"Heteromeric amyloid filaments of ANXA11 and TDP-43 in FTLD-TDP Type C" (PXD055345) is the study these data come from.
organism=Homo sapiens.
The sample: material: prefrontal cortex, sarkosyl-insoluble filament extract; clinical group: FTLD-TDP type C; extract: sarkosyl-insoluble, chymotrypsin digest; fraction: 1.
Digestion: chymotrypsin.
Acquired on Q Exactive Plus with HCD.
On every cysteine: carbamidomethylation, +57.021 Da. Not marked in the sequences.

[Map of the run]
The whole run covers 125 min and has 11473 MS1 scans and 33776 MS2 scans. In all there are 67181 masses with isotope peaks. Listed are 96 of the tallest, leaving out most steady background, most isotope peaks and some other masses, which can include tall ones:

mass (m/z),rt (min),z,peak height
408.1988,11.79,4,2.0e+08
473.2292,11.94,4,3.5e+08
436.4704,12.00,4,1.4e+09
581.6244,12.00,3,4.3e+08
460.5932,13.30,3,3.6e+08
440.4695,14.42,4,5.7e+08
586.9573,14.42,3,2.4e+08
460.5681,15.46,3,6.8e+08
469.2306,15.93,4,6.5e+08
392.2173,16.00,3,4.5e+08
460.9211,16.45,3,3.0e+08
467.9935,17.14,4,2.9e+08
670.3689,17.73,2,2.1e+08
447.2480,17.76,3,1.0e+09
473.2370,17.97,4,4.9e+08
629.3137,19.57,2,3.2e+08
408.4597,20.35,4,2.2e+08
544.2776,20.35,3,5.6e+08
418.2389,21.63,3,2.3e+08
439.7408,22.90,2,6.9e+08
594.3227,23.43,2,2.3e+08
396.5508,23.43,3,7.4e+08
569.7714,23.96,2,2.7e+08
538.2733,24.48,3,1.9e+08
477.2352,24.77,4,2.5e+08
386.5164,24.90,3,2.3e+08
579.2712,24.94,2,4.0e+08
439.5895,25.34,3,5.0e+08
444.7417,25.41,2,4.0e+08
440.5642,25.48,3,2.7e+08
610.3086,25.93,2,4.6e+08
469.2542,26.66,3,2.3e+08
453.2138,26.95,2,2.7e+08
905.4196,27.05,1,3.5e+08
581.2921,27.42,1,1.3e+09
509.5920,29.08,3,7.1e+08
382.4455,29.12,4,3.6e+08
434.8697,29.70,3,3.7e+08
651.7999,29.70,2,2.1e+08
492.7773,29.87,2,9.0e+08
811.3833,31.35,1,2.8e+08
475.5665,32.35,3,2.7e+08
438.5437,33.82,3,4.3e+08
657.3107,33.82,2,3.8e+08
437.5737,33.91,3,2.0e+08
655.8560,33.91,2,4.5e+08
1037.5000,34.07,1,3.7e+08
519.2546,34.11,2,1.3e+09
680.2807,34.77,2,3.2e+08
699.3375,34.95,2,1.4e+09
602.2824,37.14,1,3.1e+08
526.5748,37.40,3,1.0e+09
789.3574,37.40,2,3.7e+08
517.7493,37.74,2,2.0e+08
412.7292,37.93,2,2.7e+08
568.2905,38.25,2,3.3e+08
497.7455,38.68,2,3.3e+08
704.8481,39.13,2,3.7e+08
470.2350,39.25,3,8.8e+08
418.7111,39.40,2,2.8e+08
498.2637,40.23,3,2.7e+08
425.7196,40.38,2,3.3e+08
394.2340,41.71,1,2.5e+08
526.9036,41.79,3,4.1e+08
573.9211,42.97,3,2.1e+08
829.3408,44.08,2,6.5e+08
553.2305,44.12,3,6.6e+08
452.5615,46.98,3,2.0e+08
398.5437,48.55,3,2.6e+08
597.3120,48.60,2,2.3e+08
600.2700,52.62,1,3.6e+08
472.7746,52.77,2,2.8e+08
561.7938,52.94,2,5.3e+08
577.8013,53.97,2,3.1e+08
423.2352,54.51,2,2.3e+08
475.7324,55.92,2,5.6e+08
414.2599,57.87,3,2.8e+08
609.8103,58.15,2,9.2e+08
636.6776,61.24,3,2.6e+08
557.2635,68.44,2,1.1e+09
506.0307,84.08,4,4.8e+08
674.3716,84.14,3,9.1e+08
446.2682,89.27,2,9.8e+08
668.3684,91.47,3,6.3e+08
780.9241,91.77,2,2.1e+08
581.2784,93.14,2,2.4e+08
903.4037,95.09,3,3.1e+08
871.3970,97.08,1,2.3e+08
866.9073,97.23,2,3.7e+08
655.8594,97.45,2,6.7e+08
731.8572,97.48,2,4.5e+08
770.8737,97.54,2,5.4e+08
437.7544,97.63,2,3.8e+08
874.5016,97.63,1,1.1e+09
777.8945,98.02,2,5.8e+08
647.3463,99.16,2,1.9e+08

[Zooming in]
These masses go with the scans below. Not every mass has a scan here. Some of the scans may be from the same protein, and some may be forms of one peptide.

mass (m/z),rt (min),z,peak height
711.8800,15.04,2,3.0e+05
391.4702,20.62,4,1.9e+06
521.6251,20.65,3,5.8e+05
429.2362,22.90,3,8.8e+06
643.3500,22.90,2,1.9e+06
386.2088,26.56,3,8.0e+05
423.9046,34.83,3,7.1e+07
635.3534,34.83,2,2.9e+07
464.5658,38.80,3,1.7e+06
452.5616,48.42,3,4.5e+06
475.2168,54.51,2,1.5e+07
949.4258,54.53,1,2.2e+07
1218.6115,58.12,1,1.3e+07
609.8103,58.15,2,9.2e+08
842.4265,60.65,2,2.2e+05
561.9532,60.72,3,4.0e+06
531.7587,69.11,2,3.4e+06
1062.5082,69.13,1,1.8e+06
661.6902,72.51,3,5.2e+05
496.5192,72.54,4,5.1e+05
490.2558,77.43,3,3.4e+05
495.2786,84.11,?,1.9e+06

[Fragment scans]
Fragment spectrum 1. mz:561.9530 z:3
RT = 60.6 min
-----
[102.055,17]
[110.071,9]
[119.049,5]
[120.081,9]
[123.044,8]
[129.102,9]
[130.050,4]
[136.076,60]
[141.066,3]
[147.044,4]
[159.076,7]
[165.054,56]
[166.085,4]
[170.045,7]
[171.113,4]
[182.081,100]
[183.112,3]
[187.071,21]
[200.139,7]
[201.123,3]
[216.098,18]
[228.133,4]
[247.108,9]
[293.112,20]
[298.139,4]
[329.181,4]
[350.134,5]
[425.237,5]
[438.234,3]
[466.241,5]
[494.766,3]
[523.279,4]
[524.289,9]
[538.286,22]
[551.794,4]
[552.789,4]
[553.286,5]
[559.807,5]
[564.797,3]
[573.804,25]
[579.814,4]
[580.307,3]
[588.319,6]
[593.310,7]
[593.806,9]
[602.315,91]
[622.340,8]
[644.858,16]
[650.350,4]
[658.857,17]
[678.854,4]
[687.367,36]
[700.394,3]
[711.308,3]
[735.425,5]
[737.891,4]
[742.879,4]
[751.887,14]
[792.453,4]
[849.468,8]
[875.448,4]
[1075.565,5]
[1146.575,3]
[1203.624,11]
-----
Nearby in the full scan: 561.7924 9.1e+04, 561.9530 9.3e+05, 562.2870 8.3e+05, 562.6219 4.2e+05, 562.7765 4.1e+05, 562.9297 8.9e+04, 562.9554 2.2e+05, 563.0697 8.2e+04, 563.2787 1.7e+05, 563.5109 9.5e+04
Ions assigned: 182.081 y1; 602.315 b12(2+); 136.076 immonium Y; 687.367 b14(2+); 573.804 b11(2+); 538.286 b10(2+); 187.071 int. GE; 293.112 y2-H2O; 216.098 b2; 658.857 b13(2+); 102.055 immonium E; 751.887 b15(2+); 1203.624 b12; 593.806 b12-NH3(2+); 110.071 immonium H; 622.340 b5; 849.468 b8; 593.310 b12-H2O(2+); 159.076 int. GE-CO; 200.139 int. NL-CO; 1075.565 b10; 735.425 b6; 425.237 b8(2+); 350.134 y3-H2O; 466.241 b4; 792.453 b7; 678.854 b14-NH3(2+); 228.133 int. NL; 171.113 int. LG; 742.879 b15-H2O(2+); 298.139 int. PEA; 329.181 b3; 564.797 b11-H2O(2+)
Peptide matches: {"TNLHRLGGPEAGLGEY": 0.99}
Source protein: Ferritin light chain (FTL, P02792)

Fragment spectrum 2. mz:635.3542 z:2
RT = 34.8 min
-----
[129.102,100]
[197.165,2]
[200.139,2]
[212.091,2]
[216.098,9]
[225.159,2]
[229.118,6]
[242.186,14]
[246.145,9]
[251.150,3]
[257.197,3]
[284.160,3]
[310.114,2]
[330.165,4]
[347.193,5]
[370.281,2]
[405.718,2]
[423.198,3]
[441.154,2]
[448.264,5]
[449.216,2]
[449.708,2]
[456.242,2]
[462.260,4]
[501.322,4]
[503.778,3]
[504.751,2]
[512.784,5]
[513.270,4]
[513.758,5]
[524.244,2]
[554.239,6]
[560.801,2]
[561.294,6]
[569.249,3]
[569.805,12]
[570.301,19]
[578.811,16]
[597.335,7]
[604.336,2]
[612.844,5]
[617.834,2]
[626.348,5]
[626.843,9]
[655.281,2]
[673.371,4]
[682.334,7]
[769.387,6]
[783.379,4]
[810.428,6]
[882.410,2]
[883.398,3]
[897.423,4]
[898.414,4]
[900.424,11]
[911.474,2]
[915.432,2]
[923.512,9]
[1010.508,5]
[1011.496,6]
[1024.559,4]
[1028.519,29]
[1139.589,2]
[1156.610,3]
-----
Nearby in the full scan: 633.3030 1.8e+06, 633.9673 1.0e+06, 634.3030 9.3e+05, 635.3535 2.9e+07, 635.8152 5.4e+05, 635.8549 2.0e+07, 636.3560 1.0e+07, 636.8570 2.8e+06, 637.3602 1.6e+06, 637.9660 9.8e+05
Ions assigned: 1028.519 y9; 570.301 y10-NH3(2+); 578.811 y10(2+); 242.186 b2; 569.805 b10(2+); 900.424 y8; 246.145 y2; 216.098 int. TN; 923.512 b8; 626.843 p-NH3(2+); 597.335 y5; 229.118 y2-NH3; 1011.496 y9-NH3; 769.387 y7; 810.428 b7; 561.294 b10-NH3(2+); 512.784 b9(2+); 347.193 y3; 626.348 p-H2O(2+); 1010.508 y9-H2O; 1024.559 b9; 462.260 b8(2+); 501.322 b4; 673.371 b6; 330.165 y3-NH3; 257.197 int. KK; 251.150 int. HL; 503.778 b9-H2O(2+); 883.398 y8-NH3; 423.198 int. GDHL; 1156.610 y10; 560.801 b10-H2O(2+); 1139.589 y10-NH3; 225.159 b2-NH3; 405.718 b7(2+); 370.281 b3; 882.410 y8-H2O; 310.114 int. GDH; 441.154 int. MGDH
Peptide matches: {"IKKMGDHLTNL": 0.99}
Source protein: Ferritin light chain (FTL, P02792)

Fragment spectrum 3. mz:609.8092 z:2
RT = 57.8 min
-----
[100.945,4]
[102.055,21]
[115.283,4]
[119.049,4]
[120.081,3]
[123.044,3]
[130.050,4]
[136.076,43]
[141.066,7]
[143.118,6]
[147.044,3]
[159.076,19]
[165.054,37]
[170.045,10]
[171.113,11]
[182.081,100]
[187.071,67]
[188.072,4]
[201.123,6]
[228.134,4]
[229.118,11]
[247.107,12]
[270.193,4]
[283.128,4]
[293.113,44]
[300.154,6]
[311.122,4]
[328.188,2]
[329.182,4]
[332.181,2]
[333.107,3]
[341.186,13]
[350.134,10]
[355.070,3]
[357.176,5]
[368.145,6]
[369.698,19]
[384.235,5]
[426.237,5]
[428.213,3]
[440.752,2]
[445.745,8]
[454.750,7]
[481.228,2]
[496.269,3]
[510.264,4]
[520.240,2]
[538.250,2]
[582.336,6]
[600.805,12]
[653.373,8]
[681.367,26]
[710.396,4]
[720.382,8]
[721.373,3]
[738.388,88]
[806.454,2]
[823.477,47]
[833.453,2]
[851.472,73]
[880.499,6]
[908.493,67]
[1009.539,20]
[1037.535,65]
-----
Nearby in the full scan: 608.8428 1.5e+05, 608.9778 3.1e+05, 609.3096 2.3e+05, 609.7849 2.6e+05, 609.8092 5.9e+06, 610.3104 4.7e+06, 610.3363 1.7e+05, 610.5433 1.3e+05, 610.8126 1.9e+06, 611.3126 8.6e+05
Against scan 1, this peptide measures about 465.23 Da lighter. The peaks in common include that scan's y1. Shifted by that mass, divided by the ion's charge: scan 1's b6 to 270.193 (b2 here), b8 to 384.235 (b4 here), b11(2+) to 341.186 (b7(2+) here), b12 to 738.388 (b8 here), b12(2+) to 369.698 (b8(2+) here).
Ions assigned: 182.081 y1; 738.388 b8; 851.472 b9; 187.071 int. GE; 908.493 b10; 1037.535 b11; 823.477 a9; 293.113 y2-H2O; 136.076 immonium Y; 681.367 b7; 102.055 immonium E; 1009.539 a11; 369.698 b8(2+); 159.076 int. GE-CO; 341.186 b7(2+); 600.805 p-H2O(2+); 171.113 int. LG; 350.134 y3-H2O; 653.373 a7; 445.745 b10-H2O(2+); 720.382 b8-H2O; 454.750 b10(2+); 300.154 int. LGE; 143.118 int. LG-CO; 880.499 a10; 368.145 y3; 384.235 b4; 426.237 b9(2+); 357.176 int. GLGE; 228.134 int. LGG; 311.122 y2; 710.396 a8; 510.264 b11-H2O(2+); 270.193 b2; 520.240 y5-H2O; 481.228 y4; 538.250 y5; 332.181 b7-H2O(2+)
Peptide matches: {"RLGGPEAGLGEY": 0.99}
Source protein: Ferritin light chain (FTL, P02792)

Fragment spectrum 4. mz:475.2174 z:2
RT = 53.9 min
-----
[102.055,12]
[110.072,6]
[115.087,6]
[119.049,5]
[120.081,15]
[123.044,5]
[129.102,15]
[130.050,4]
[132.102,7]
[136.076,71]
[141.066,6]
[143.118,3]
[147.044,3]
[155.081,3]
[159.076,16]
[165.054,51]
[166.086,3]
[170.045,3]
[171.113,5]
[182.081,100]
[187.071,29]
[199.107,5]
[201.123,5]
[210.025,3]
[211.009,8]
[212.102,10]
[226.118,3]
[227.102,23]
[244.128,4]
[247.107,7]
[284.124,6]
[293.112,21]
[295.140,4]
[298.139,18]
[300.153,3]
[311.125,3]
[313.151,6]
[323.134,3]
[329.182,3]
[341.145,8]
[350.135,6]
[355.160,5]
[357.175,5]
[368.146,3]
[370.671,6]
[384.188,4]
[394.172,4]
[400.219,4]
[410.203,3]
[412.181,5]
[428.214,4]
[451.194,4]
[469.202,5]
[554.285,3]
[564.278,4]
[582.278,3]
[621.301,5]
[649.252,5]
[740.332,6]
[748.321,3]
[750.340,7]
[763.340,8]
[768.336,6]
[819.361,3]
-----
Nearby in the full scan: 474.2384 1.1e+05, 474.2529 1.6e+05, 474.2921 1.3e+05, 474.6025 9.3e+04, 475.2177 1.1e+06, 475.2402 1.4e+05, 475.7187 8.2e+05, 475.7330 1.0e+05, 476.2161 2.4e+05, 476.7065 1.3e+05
Relative to scan 3, the neutral mass is about 269.18 Da lighter. The peaks in common include scan 3's y1, y2 and y3. Moved by the same mass: scan 3's b7 to 412.181 (b5 here), b8 to 469.202 (b6 here).
Ions assigned: 182.081 y1; 136.076 immonium Y; 187.071 int. GE; 227.102 int. PE; 293.112 y2-H2O; 298.139 int. PEA; 159.076 int. GE-CO; 102.055 immonium E; 212.102 b3; 341.145 b4; 750.340 b9-H2O; 313.151 a4; 350.135 y3-H2O; 284.124 int. GPE; 171.113 int. GL; 355.160 int. GPEA; 199.107 int. PE-CO; 469.202 b6; 412.181 b5; 621.301 b8-H2O; 357.175 int. GLGE; 564.278 b7-H2O; 394.172 b5-H2O; 384.188 a5; 451.194 b6-H2O; 368.146 y3; 300.153 int. LGE; 143.118 int. GL-CO; 155.081 int. GP; 323.134 b4-H2O; 311.125 y2
Peptide matches: {"GGPEAGLGEY": 0.99}
Source protein: Ferritin light chain (FTL, P02792)

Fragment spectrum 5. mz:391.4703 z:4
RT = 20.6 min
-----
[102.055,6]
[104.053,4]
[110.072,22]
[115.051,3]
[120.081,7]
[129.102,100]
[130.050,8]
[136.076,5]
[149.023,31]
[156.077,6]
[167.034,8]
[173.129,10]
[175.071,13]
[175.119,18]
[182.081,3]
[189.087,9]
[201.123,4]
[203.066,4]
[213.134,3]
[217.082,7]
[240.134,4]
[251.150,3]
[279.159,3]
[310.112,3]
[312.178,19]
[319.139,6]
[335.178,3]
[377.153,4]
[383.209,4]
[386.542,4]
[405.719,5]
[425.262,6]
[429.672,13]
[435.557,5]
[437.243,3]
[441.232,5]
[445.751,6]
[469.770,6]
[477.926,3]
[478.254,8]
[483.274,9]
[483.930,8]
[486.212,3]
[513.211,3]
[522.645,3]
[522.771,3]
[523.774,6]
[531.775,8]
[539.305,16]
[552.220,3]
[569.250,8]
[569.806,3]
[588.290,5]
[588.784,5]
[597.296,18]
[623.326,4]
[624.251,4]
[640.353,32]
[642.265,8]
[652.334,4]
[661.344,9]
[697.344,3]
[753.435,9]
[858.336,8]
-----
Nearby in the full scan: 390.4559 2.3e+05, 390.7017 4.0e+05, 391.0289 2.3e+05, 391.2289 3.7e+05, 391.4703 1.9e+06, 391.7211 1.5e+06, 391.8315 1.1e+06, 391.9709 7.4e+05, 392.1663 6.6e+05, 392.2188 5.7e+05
Relative to scan 2, the neutral mass is about 293.16 Da heavier. Shared peaks include scan 2's b7(2+) and b10(2+). Shifted by that mass: that scan's y2 to 539.305 (y4 here), y3 to 640.353 (y5 here).
Ions assigned: 640.353 y5; 110.072 immonium H; 312.178 y2; 597.296 y10(2+); 175.119 y1; 539.305 y4; 661.344 y11(2+); 753.435 y6; 531.775 y9(2+); 483.930 y12(3+); 425.262 y3; 445.751 y7(2+); 588.290 y10-H2O(2+); 405.719 b7(2+); 441.232 y11(3+); 588.784 y10-NH3(2+); 623.326 y5-NH3; 104.053 immonium M; 652.334 y11-H2O(2+); 310.112 int. GDH; 569.806 b10(2+); 213.134 y3(2+); 522.771 y9-H2O(2+)
Peptide matches: {"IKKMGDHLTNLHR": 0.99}
Source protein: Ferritin light chain (FTL, P02792)

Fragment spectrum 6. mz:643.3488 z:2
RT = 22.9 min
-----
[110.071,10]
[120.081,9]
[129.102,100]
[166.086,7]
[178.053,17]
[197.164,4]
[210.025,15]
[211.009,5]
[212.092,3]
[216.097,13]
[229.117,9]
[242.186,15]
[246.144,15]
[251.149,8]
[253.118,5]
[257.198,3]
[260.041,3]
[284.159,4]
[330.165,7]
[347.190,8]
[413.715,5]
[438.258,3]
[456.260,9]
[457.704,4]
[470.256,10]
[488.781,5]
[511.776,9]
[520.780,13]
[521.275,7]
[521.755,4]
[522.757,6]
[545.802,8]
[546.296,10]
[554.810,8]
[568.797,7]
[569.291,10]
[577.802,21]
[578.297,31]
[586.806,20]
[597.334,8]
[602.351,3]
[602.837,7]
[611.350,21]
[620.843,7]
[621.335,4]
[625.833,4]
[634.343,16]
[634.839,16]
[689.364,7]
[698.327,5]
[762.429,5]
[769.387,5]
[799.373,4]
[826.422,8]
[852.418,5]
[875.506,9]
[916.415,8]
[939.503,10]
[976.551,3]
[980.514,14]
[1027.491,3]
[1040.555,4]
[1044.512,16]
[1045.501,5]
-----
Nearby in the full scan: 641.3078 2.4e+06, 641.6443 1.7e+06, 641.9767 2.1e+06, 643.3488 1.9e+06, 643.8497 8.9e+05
Against scan 2, this peptide measures about 15.99 Da heavier. Shared peaks include scan 2's b2, y2, y3, y5 and y7. Shifted by that mass, divided by the ion's charge: scan 2's b6 to 689.364, b7 to 826.422, b7(2+) to 413.715, b8 to 939.503, b8(2+) to 470.256.
Ions assigned: 578.297 y10-NH3(2+); 577.802 b10(2+); 611.350 p-CH4SO(2+); 586.806 y10(2+); 634.839 p-NH3(2+); 1044.512 y9; 634.343 p-H2O(2+); 242.186 b2; 246.144 y2; 980.514 y9-CH4SO; 520.780 b9(2+); 216.097 int. TN; 569.291 b10-NH3(2+); 939.503 b8; 110.071 immonium H; 470.256 b8(2+); 511.776 b9-H2O(2+); 875.506 b8-CH4SO; 229.117 y2-NH3; 554.810 y10-CH4SO(2+); 826.422 b7; 251.149 int. HL; 347.190 y3; 597.334 y5; 916.415 y8; 568.797 b10-H2O(2+); 330.165 y3-NH3; 689.364 b6; 522.757 y9(2+); 413.715 b7(2+); 852.418 y8-CH4SO; 769.387 y7; 762.429 b7-CH4SO; 1040.555 b9; 976.551 b9-CH4SO; 1027.491 y9-NH3; 257.198 int. KK
Peptide matches: {"IKKM[Oxidation]GDHLTNL": 0.99}
Source protein: Ferritin light chain (FTL, P02792)

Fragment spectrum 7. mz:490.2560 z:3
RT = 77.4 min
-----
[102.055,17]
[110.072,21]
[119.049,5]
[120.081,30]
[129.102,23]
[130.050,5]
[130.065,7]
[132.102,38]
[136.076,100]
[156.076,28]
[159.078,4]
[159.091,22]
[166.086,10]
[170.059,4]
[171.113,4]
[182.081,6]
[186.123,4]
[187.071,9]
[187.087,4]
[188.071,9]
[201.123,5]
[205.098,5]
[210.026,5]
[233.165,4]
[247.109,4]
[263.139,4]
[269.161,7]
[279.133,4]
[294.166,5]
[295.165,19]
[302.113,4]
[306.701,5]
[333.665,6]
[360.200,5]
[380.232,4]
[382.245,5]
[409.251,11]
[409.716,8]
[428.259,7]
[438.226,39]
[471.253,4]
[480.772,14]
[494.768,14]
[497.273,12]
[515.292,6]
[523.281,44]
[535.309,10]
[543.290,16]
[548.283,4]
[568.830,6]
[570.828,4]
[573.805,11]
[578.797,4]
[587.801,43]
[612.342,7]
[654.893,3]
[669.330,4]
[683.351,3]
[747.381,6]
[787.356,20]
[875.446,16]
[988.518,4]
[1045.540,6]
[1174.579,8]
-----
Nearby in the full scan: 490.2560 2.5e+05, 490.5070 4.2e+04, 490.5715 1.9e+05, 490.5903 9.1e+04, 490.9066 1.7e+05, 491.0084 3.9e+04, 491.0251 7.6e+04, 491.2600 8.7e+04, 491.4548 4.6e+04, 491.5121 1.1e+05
Ions assigned: 136.076 immonium Y; 523.281 b11(2+); 587.801 b12(2+); 438.226 b9(2+); 132.102 y1; 110.072 immonium H; 295.165 y2; 102.055 immonium E; 875.446 b9; 494.768 b10(2+); 187.071 int. GE; 1174.579 b12; 409.716 b8(2+); 747.381 b7; 1045.540 b11; 294.166 b2; 669.330 b13(2+); 578.797 b12-H2O(2+); 988.518 b10; 171.113 int. LG
Peptide matches: {"HRLGGPEAGLGEYL": 0.99}
Source protein: Ferritin light chain (FTL, P02792)

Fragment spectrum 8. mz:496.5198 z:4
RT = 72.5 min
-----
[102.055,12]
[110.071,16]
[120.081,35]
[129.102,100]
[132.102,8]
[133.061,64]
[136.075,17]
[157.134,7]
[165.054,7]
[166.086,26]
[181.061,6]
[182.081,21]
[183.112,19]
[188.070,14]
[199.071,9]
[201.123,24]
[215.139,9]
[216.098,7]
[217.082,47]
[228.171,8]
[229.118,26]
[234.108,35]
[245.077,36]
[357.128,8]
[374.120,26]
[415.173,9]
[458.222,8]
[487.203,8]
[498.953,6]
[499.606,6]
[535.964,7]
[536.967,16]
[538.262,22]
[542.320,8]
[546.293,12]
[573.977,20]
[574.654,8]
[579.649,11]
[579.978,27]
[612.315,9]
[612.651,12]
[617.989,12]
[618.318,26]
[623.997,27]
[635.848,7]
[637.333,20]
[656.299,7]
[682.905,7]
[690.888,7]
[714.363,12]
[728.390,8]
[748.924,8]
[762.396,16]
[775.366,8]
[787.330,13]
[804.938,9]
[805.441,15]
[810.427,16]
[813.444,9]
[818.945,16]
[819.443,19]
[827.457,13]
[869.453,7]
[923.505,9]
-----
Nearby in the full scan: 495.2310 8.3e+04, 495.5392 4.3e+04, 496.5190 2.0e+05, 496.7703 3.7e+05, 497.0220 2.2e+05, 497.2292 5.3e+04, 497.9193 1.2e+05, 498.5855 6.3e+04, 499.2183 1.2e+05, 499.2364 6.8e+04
Ions assigned: 133.061 y1; 217.082 y2-NH3; 234.108 y2; 623.997 y16(3+); 374.120 int. DEE; 229.118 b2; 201.123 a2; 819.443 b14(2+) 13C; 110.071 immonium H; 818.945 b14(2+); 810.427 b7-NH3; 805.441 y14-NH3(2+) 13C; 827.457 b7; 787.330 y7; 714.363 b6; 546.293 b14(3+); 102.055 immonium E; 923.505 b8-NH3; 813.444 y14(2+); 804.938 y14-NH3(2+); 458.222 y8(2+); 748.924 y13(2+); 487.203 b4; 869.453 y15-NH3(2+); 216.098 y2-H2O; 656.299 y6; 690.888 y12-NH3(2+)
Peptide matches: {"LDEEVKLIKKMGDHLTN": 0.90}

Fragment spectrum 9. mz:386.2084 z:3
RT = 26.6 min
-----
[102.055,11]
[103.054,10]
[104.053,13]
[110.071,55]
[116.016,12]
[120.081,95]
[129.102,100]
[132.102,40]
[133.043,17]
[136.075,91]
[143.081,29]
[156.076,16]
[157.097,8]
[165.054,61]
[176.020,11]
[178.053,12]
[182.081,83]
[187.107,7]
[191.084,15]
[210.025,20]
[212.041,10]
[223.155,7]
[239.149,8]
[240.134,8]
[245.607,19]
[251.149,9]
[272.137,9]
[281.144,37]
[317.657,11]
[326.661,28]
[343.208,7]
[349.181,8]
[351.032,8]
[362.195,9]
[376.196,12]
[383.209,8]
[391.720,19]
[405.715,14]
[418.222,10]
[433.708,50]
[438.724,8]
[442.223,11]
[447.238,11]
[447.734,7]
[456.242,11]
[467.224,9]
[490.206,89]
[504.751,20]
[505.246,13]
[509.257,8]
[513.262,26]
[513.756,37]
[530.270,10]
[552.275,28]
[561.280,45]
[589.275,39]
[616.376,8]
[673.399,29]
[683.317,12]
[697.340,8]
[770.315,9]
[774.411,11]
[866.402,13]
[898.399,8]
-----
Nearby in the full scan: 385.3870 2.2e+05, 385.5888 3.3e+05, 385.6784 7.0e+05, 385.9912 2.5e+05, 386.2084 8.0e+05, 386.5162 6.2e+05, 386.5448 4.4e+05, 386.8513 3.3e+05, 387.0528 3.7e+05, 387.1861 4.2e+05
Against scan 2, the neutral mass is about 113.09 Da lighter. Shifted by that mass, divided by the ion's charge: that scan's b7 to 697.340 (b6 here), b8(2+) to 405.715 (b7(2+) here), b9(2+) to 456.242 (b8(2+) here), b10(2+) to 513.262 (b9(2+) here).
Ions assigned: 129.102 b2(2+); 110.071 immonium H; 132.102 y1; 513.262 b9(2+); 504.751 b9-NH3(2+); 405.715 b7(2+); 104.053 immonium M; 456.242 b8(2+); 447.238 b8-H2O(2+); 467.224 int. DHLT; 697.340 b6
Peptide matches: {"KKMGDHLTNL": 0.99}
Source protein: Ferritin light chain (FTL, P02792)

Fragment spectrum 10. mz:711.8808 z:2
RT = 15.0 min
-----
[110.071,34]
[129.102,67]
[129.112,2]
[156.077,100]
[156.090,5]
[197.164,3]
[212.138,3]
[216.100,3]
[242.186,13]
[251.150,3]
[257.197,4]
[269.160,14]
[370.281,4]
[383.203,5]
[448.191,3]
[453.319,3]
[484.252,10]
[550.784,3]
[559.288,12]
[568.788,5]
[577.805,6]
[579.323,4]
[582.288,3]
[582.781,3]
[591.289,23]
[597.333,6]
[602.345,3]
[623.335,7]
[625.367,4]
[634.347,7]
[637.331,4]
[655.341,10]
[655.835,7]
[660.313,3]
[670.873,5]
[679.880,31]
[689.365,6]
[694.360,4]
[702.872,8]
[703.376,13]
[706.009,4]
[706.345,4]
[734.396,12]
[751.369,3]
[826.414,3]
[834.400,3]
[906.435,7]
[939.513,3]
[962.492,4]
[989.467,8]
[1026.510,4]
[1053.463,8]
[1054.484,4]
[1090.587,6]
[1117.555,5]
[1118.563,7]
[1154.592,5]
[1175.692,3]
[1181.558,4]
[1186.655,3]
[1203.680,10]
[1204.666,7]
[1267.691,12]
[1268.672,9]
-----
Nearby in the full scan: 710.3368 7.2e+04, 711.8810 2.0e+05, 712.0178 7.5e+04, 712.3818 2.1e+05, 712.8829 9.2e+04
Relative to scan 6, the neutral mass is about 137.06 Da heavier. Recurring here: scan 6's b2, b6, b7, b8 and b10(2+). Moved by the same mass: that scan's y2 to 383.203 (y3 here), y3 to 484.252 (y4 here), y5 to 734.396 (y6 here), y7 to 906.435 (y8 here), y8 to 1053.463 (y9 here).
Ions assigned: 156.077 y1; 110.071 immonium H; 679.880 p-CH4SO(2+); 591.289 y10(2+); 269.160 y2; 242.186 b2; 703.376 p-NH3(2+); 734.396 y6; 559.288 y10-CH4SO(2+); 1267.691 b11; 655.341 y11(2+); 484.252 y4; 1203.680 b11-CH4SO; 1053.463 y9; 702.872 p-H2O(2+); 906.435 y8; 634.347 b11(2+); 623.335 y11-CH4SO(2+); 577.805 b10(2+); 689.365 b6; 597.333 y5; 383.203 y3; 568.788 b10-H2O(2+); 1154.592 b10; 1181.558 y10; 625.367 b6-CH4SO; 579.323 y5-H2O; 257.197 int. KK; 370.281 b3; 939.513 b8; 216.100 int. TN; 251.150 y2-H2O; 582.288 y10-H2O(2+); 826.414 b7; 453.319 b4-CH4SO; 582.781 y10-NH3(2+)
Peptide matches: {"IKKM[Oxidation]GDHLTNLH": 0.99}
Source protein: Ferritin light chain (FTL, P02792)

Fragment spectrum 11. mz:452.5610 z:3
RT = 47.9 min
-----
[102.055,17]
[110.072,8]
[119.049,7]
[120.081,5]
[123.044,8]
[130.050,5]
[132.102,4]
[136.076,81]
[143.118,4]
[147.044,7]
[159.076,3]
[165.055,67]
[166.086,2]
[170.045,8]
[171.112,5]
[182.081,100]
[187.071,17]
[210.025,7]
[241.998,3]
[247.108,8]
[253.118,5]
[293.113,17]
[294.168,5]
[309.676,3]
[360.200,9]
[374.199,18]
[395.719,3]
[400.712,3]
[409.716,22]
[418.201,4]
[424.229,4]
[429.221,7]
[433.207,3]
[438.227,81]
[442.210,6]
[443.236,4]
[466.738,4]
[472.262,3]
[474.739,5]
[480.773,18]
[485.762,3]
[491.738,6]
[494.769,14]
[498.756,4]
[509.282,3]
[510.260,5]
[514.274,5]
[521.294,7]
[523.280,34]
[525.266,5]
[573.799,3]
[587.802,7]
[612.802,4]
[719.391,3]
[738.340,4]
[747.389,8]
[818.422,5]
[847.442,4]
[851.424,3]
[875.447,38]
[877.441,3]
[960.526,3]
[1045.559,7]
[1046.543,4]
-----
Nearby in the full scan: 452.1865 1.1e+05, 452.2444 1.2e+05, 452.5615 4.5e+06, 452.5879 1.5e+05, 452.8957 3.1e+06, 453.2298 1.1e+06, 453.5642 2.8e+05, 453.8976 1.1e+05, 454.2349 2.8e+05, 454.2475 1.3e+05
Relative to scan 7, the neutral mass is about 113.09 Da lighter. The peaks in common include scan 7's b7, b8(2+), b9, b9(2+), b10(2+), b11, b11(2+) and b12(2+). Shifted by that mass: scan 7's y2 to 182.081 (y1 here).
Ions assigned: 182.081 y1; 438.227 b9(2+); 136.076 immonium Y; 875.447 b9; 523.280 b11(2+); 409.716 b8(2+); 374.199 b7(2+); 102.055 immonium E; 187.071 int. GE; 293.113 y2-H2O; 494.769 b10(2+); 747.389 b7; 110.072 immonium H; 587.802 b12(2+); 429.221 b9-H2O(2+); 521.294 b5; 1045.559 b11; 818.422 b8; 514.274 b11-H2O(2+); 171.112 int. LG; 525.266 int. PEAGLG; 294.168 b2; 143.118 int. LG-CO; 309.676 b6(2+); 159.076 int. GE-CO; 485.762 b10-H2O(2+); 400.712 b8-H2O(2+); 719.391 a7
Peptide matches: {"HRLGGPEAGLGEY": 0.99}
Source protein: Ferritin light chain (FTL, P02792)

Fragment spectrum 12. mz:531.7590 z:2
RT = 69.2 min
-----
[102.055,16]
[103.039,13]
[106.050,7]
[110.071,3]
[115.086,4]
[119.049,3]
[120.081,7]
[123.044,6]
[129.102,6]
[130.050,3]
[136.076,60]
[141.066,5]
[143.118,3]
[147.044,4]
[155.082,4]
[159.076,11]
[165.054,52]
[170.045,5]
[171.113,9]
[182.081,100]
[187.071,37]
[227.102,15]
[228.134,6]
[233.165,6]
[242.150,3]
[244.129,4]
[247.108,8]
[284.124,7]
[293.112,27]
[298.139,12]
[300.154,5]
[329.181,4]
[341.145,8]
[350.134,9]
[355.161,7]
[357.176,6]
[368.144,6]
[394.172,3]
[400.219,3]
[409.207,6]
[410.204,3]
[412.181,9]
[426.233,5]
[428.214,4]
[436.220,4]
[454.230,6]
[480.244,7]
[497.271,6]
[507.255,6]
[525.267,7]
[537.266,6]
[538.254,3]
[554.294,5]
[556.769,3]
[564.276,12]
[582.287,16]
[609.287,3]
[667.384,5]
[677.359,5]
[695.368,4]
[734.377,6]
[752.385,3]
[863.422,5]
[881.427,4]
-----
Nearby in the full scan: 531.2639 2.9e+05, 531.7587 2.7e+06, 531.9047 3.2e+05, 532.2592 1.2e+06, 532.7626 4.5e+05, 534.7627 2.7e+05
Compared with scan 4, this peptide measures about 113.08 Da heavier. Shared peaks include that scan's y1 and y3. Moved by the same mass: that scan's b4 to 454.230 (b5 here), b5 to 525.267 (b6 here), b6 to 582.287 (b7 here).
Ions assigned: 182.081 y1; 136.076 immonium Y; 187.071 int. GE; 293.112 y2-H2O; 582.287 b7; 102.055 immonium E; 227.102 int. PE; 564.276 b7-H2O; 298.139 int. PEA; 159.076 int. GE-CO; 171.113 b2; 350.134 y3-H2O; 341.145 int. GGPE; 284.124 int. GPE; 355.161 int. GPEA; 525.267 b6; 228.134 b3; 454.230 b5; 368.144 y3; 357.176 int. GLGE; 507.255 b6-H2O; 734.377 b9-H2O; 497.271 a6; 426.233 a5; 554.294 a7; 300.154 int. LGE; 677.359 b8-H2O; 863.422 b10-H2O; 436.220 b5-H2O; 155.082 int. GP; 881.427 b10; 695.368 b8; 242.150 int. AGL; 143.118 a2; 538.254 y5; 609.287 y6
Peptide matches: {"LGGPEAGLGEY": 0.99}
Source protein: Ferritin light chain (FTL, P02792)

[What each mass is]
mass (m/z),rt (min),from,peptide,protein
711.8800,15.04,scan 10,IKKM[Oxidation]GDHLTNLH,FTL
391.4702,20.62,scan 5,IKKMGDHLTNLHR,FTL
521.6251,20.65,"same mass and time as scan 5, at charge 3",IKKMGDHLTNLHR,FTL
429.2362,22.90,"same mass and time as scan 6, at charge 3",IKKM[Oxidation]GDHLTNL,FTL
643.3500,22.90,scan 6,IKKM[Oxidation]GDHLTNL,FTL
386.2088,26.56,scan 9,KKMGDHLTNL,FTL
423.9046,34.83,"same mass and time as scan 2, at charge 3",IKKMGDHLTNL,FTL
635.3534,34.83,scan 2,IKKMGDHLTNL,FTL
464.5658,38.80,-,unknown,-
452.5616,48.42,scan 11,HRLGGPEAGLGEY,FTL
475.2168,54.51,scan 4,GGPEAGLGEY,FTL
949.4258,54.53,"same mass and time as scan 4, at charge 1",GGPEAGLGEY,FTL
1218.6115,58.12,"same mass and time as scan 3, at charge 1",RLGGPEAGLGEY,FTL
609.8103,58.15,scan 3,RLGGPEAGLGEY,FTL
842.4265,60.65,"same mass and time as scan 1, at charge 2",TNLHRLGGPEAGLGEY,FTL
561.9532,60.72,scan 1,TNLHRLGGPEAGLGEY,FTL
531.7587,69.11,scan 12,LGGPEAGLGEY,FTL
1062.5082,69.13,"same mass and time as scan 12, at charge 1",LGGPEAGLGEY,FTL
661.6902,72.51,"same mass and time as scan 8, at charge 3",LDEEVKLIKKMGDHLTN,-
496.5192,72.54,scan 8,LDEEVKLIKKMGDHLTN,-
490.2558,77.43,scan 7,HRLGGPEAGLGEYL,FTL
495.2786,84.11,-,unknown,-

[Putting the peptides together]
- Scans 1, 2, 3, 4, 5, 6, 7, 9, 10, 11 and 12: 10 peptides of Ferritin light chain (FTL, P02792). These scans cover residues 142-166 of its 175 residues.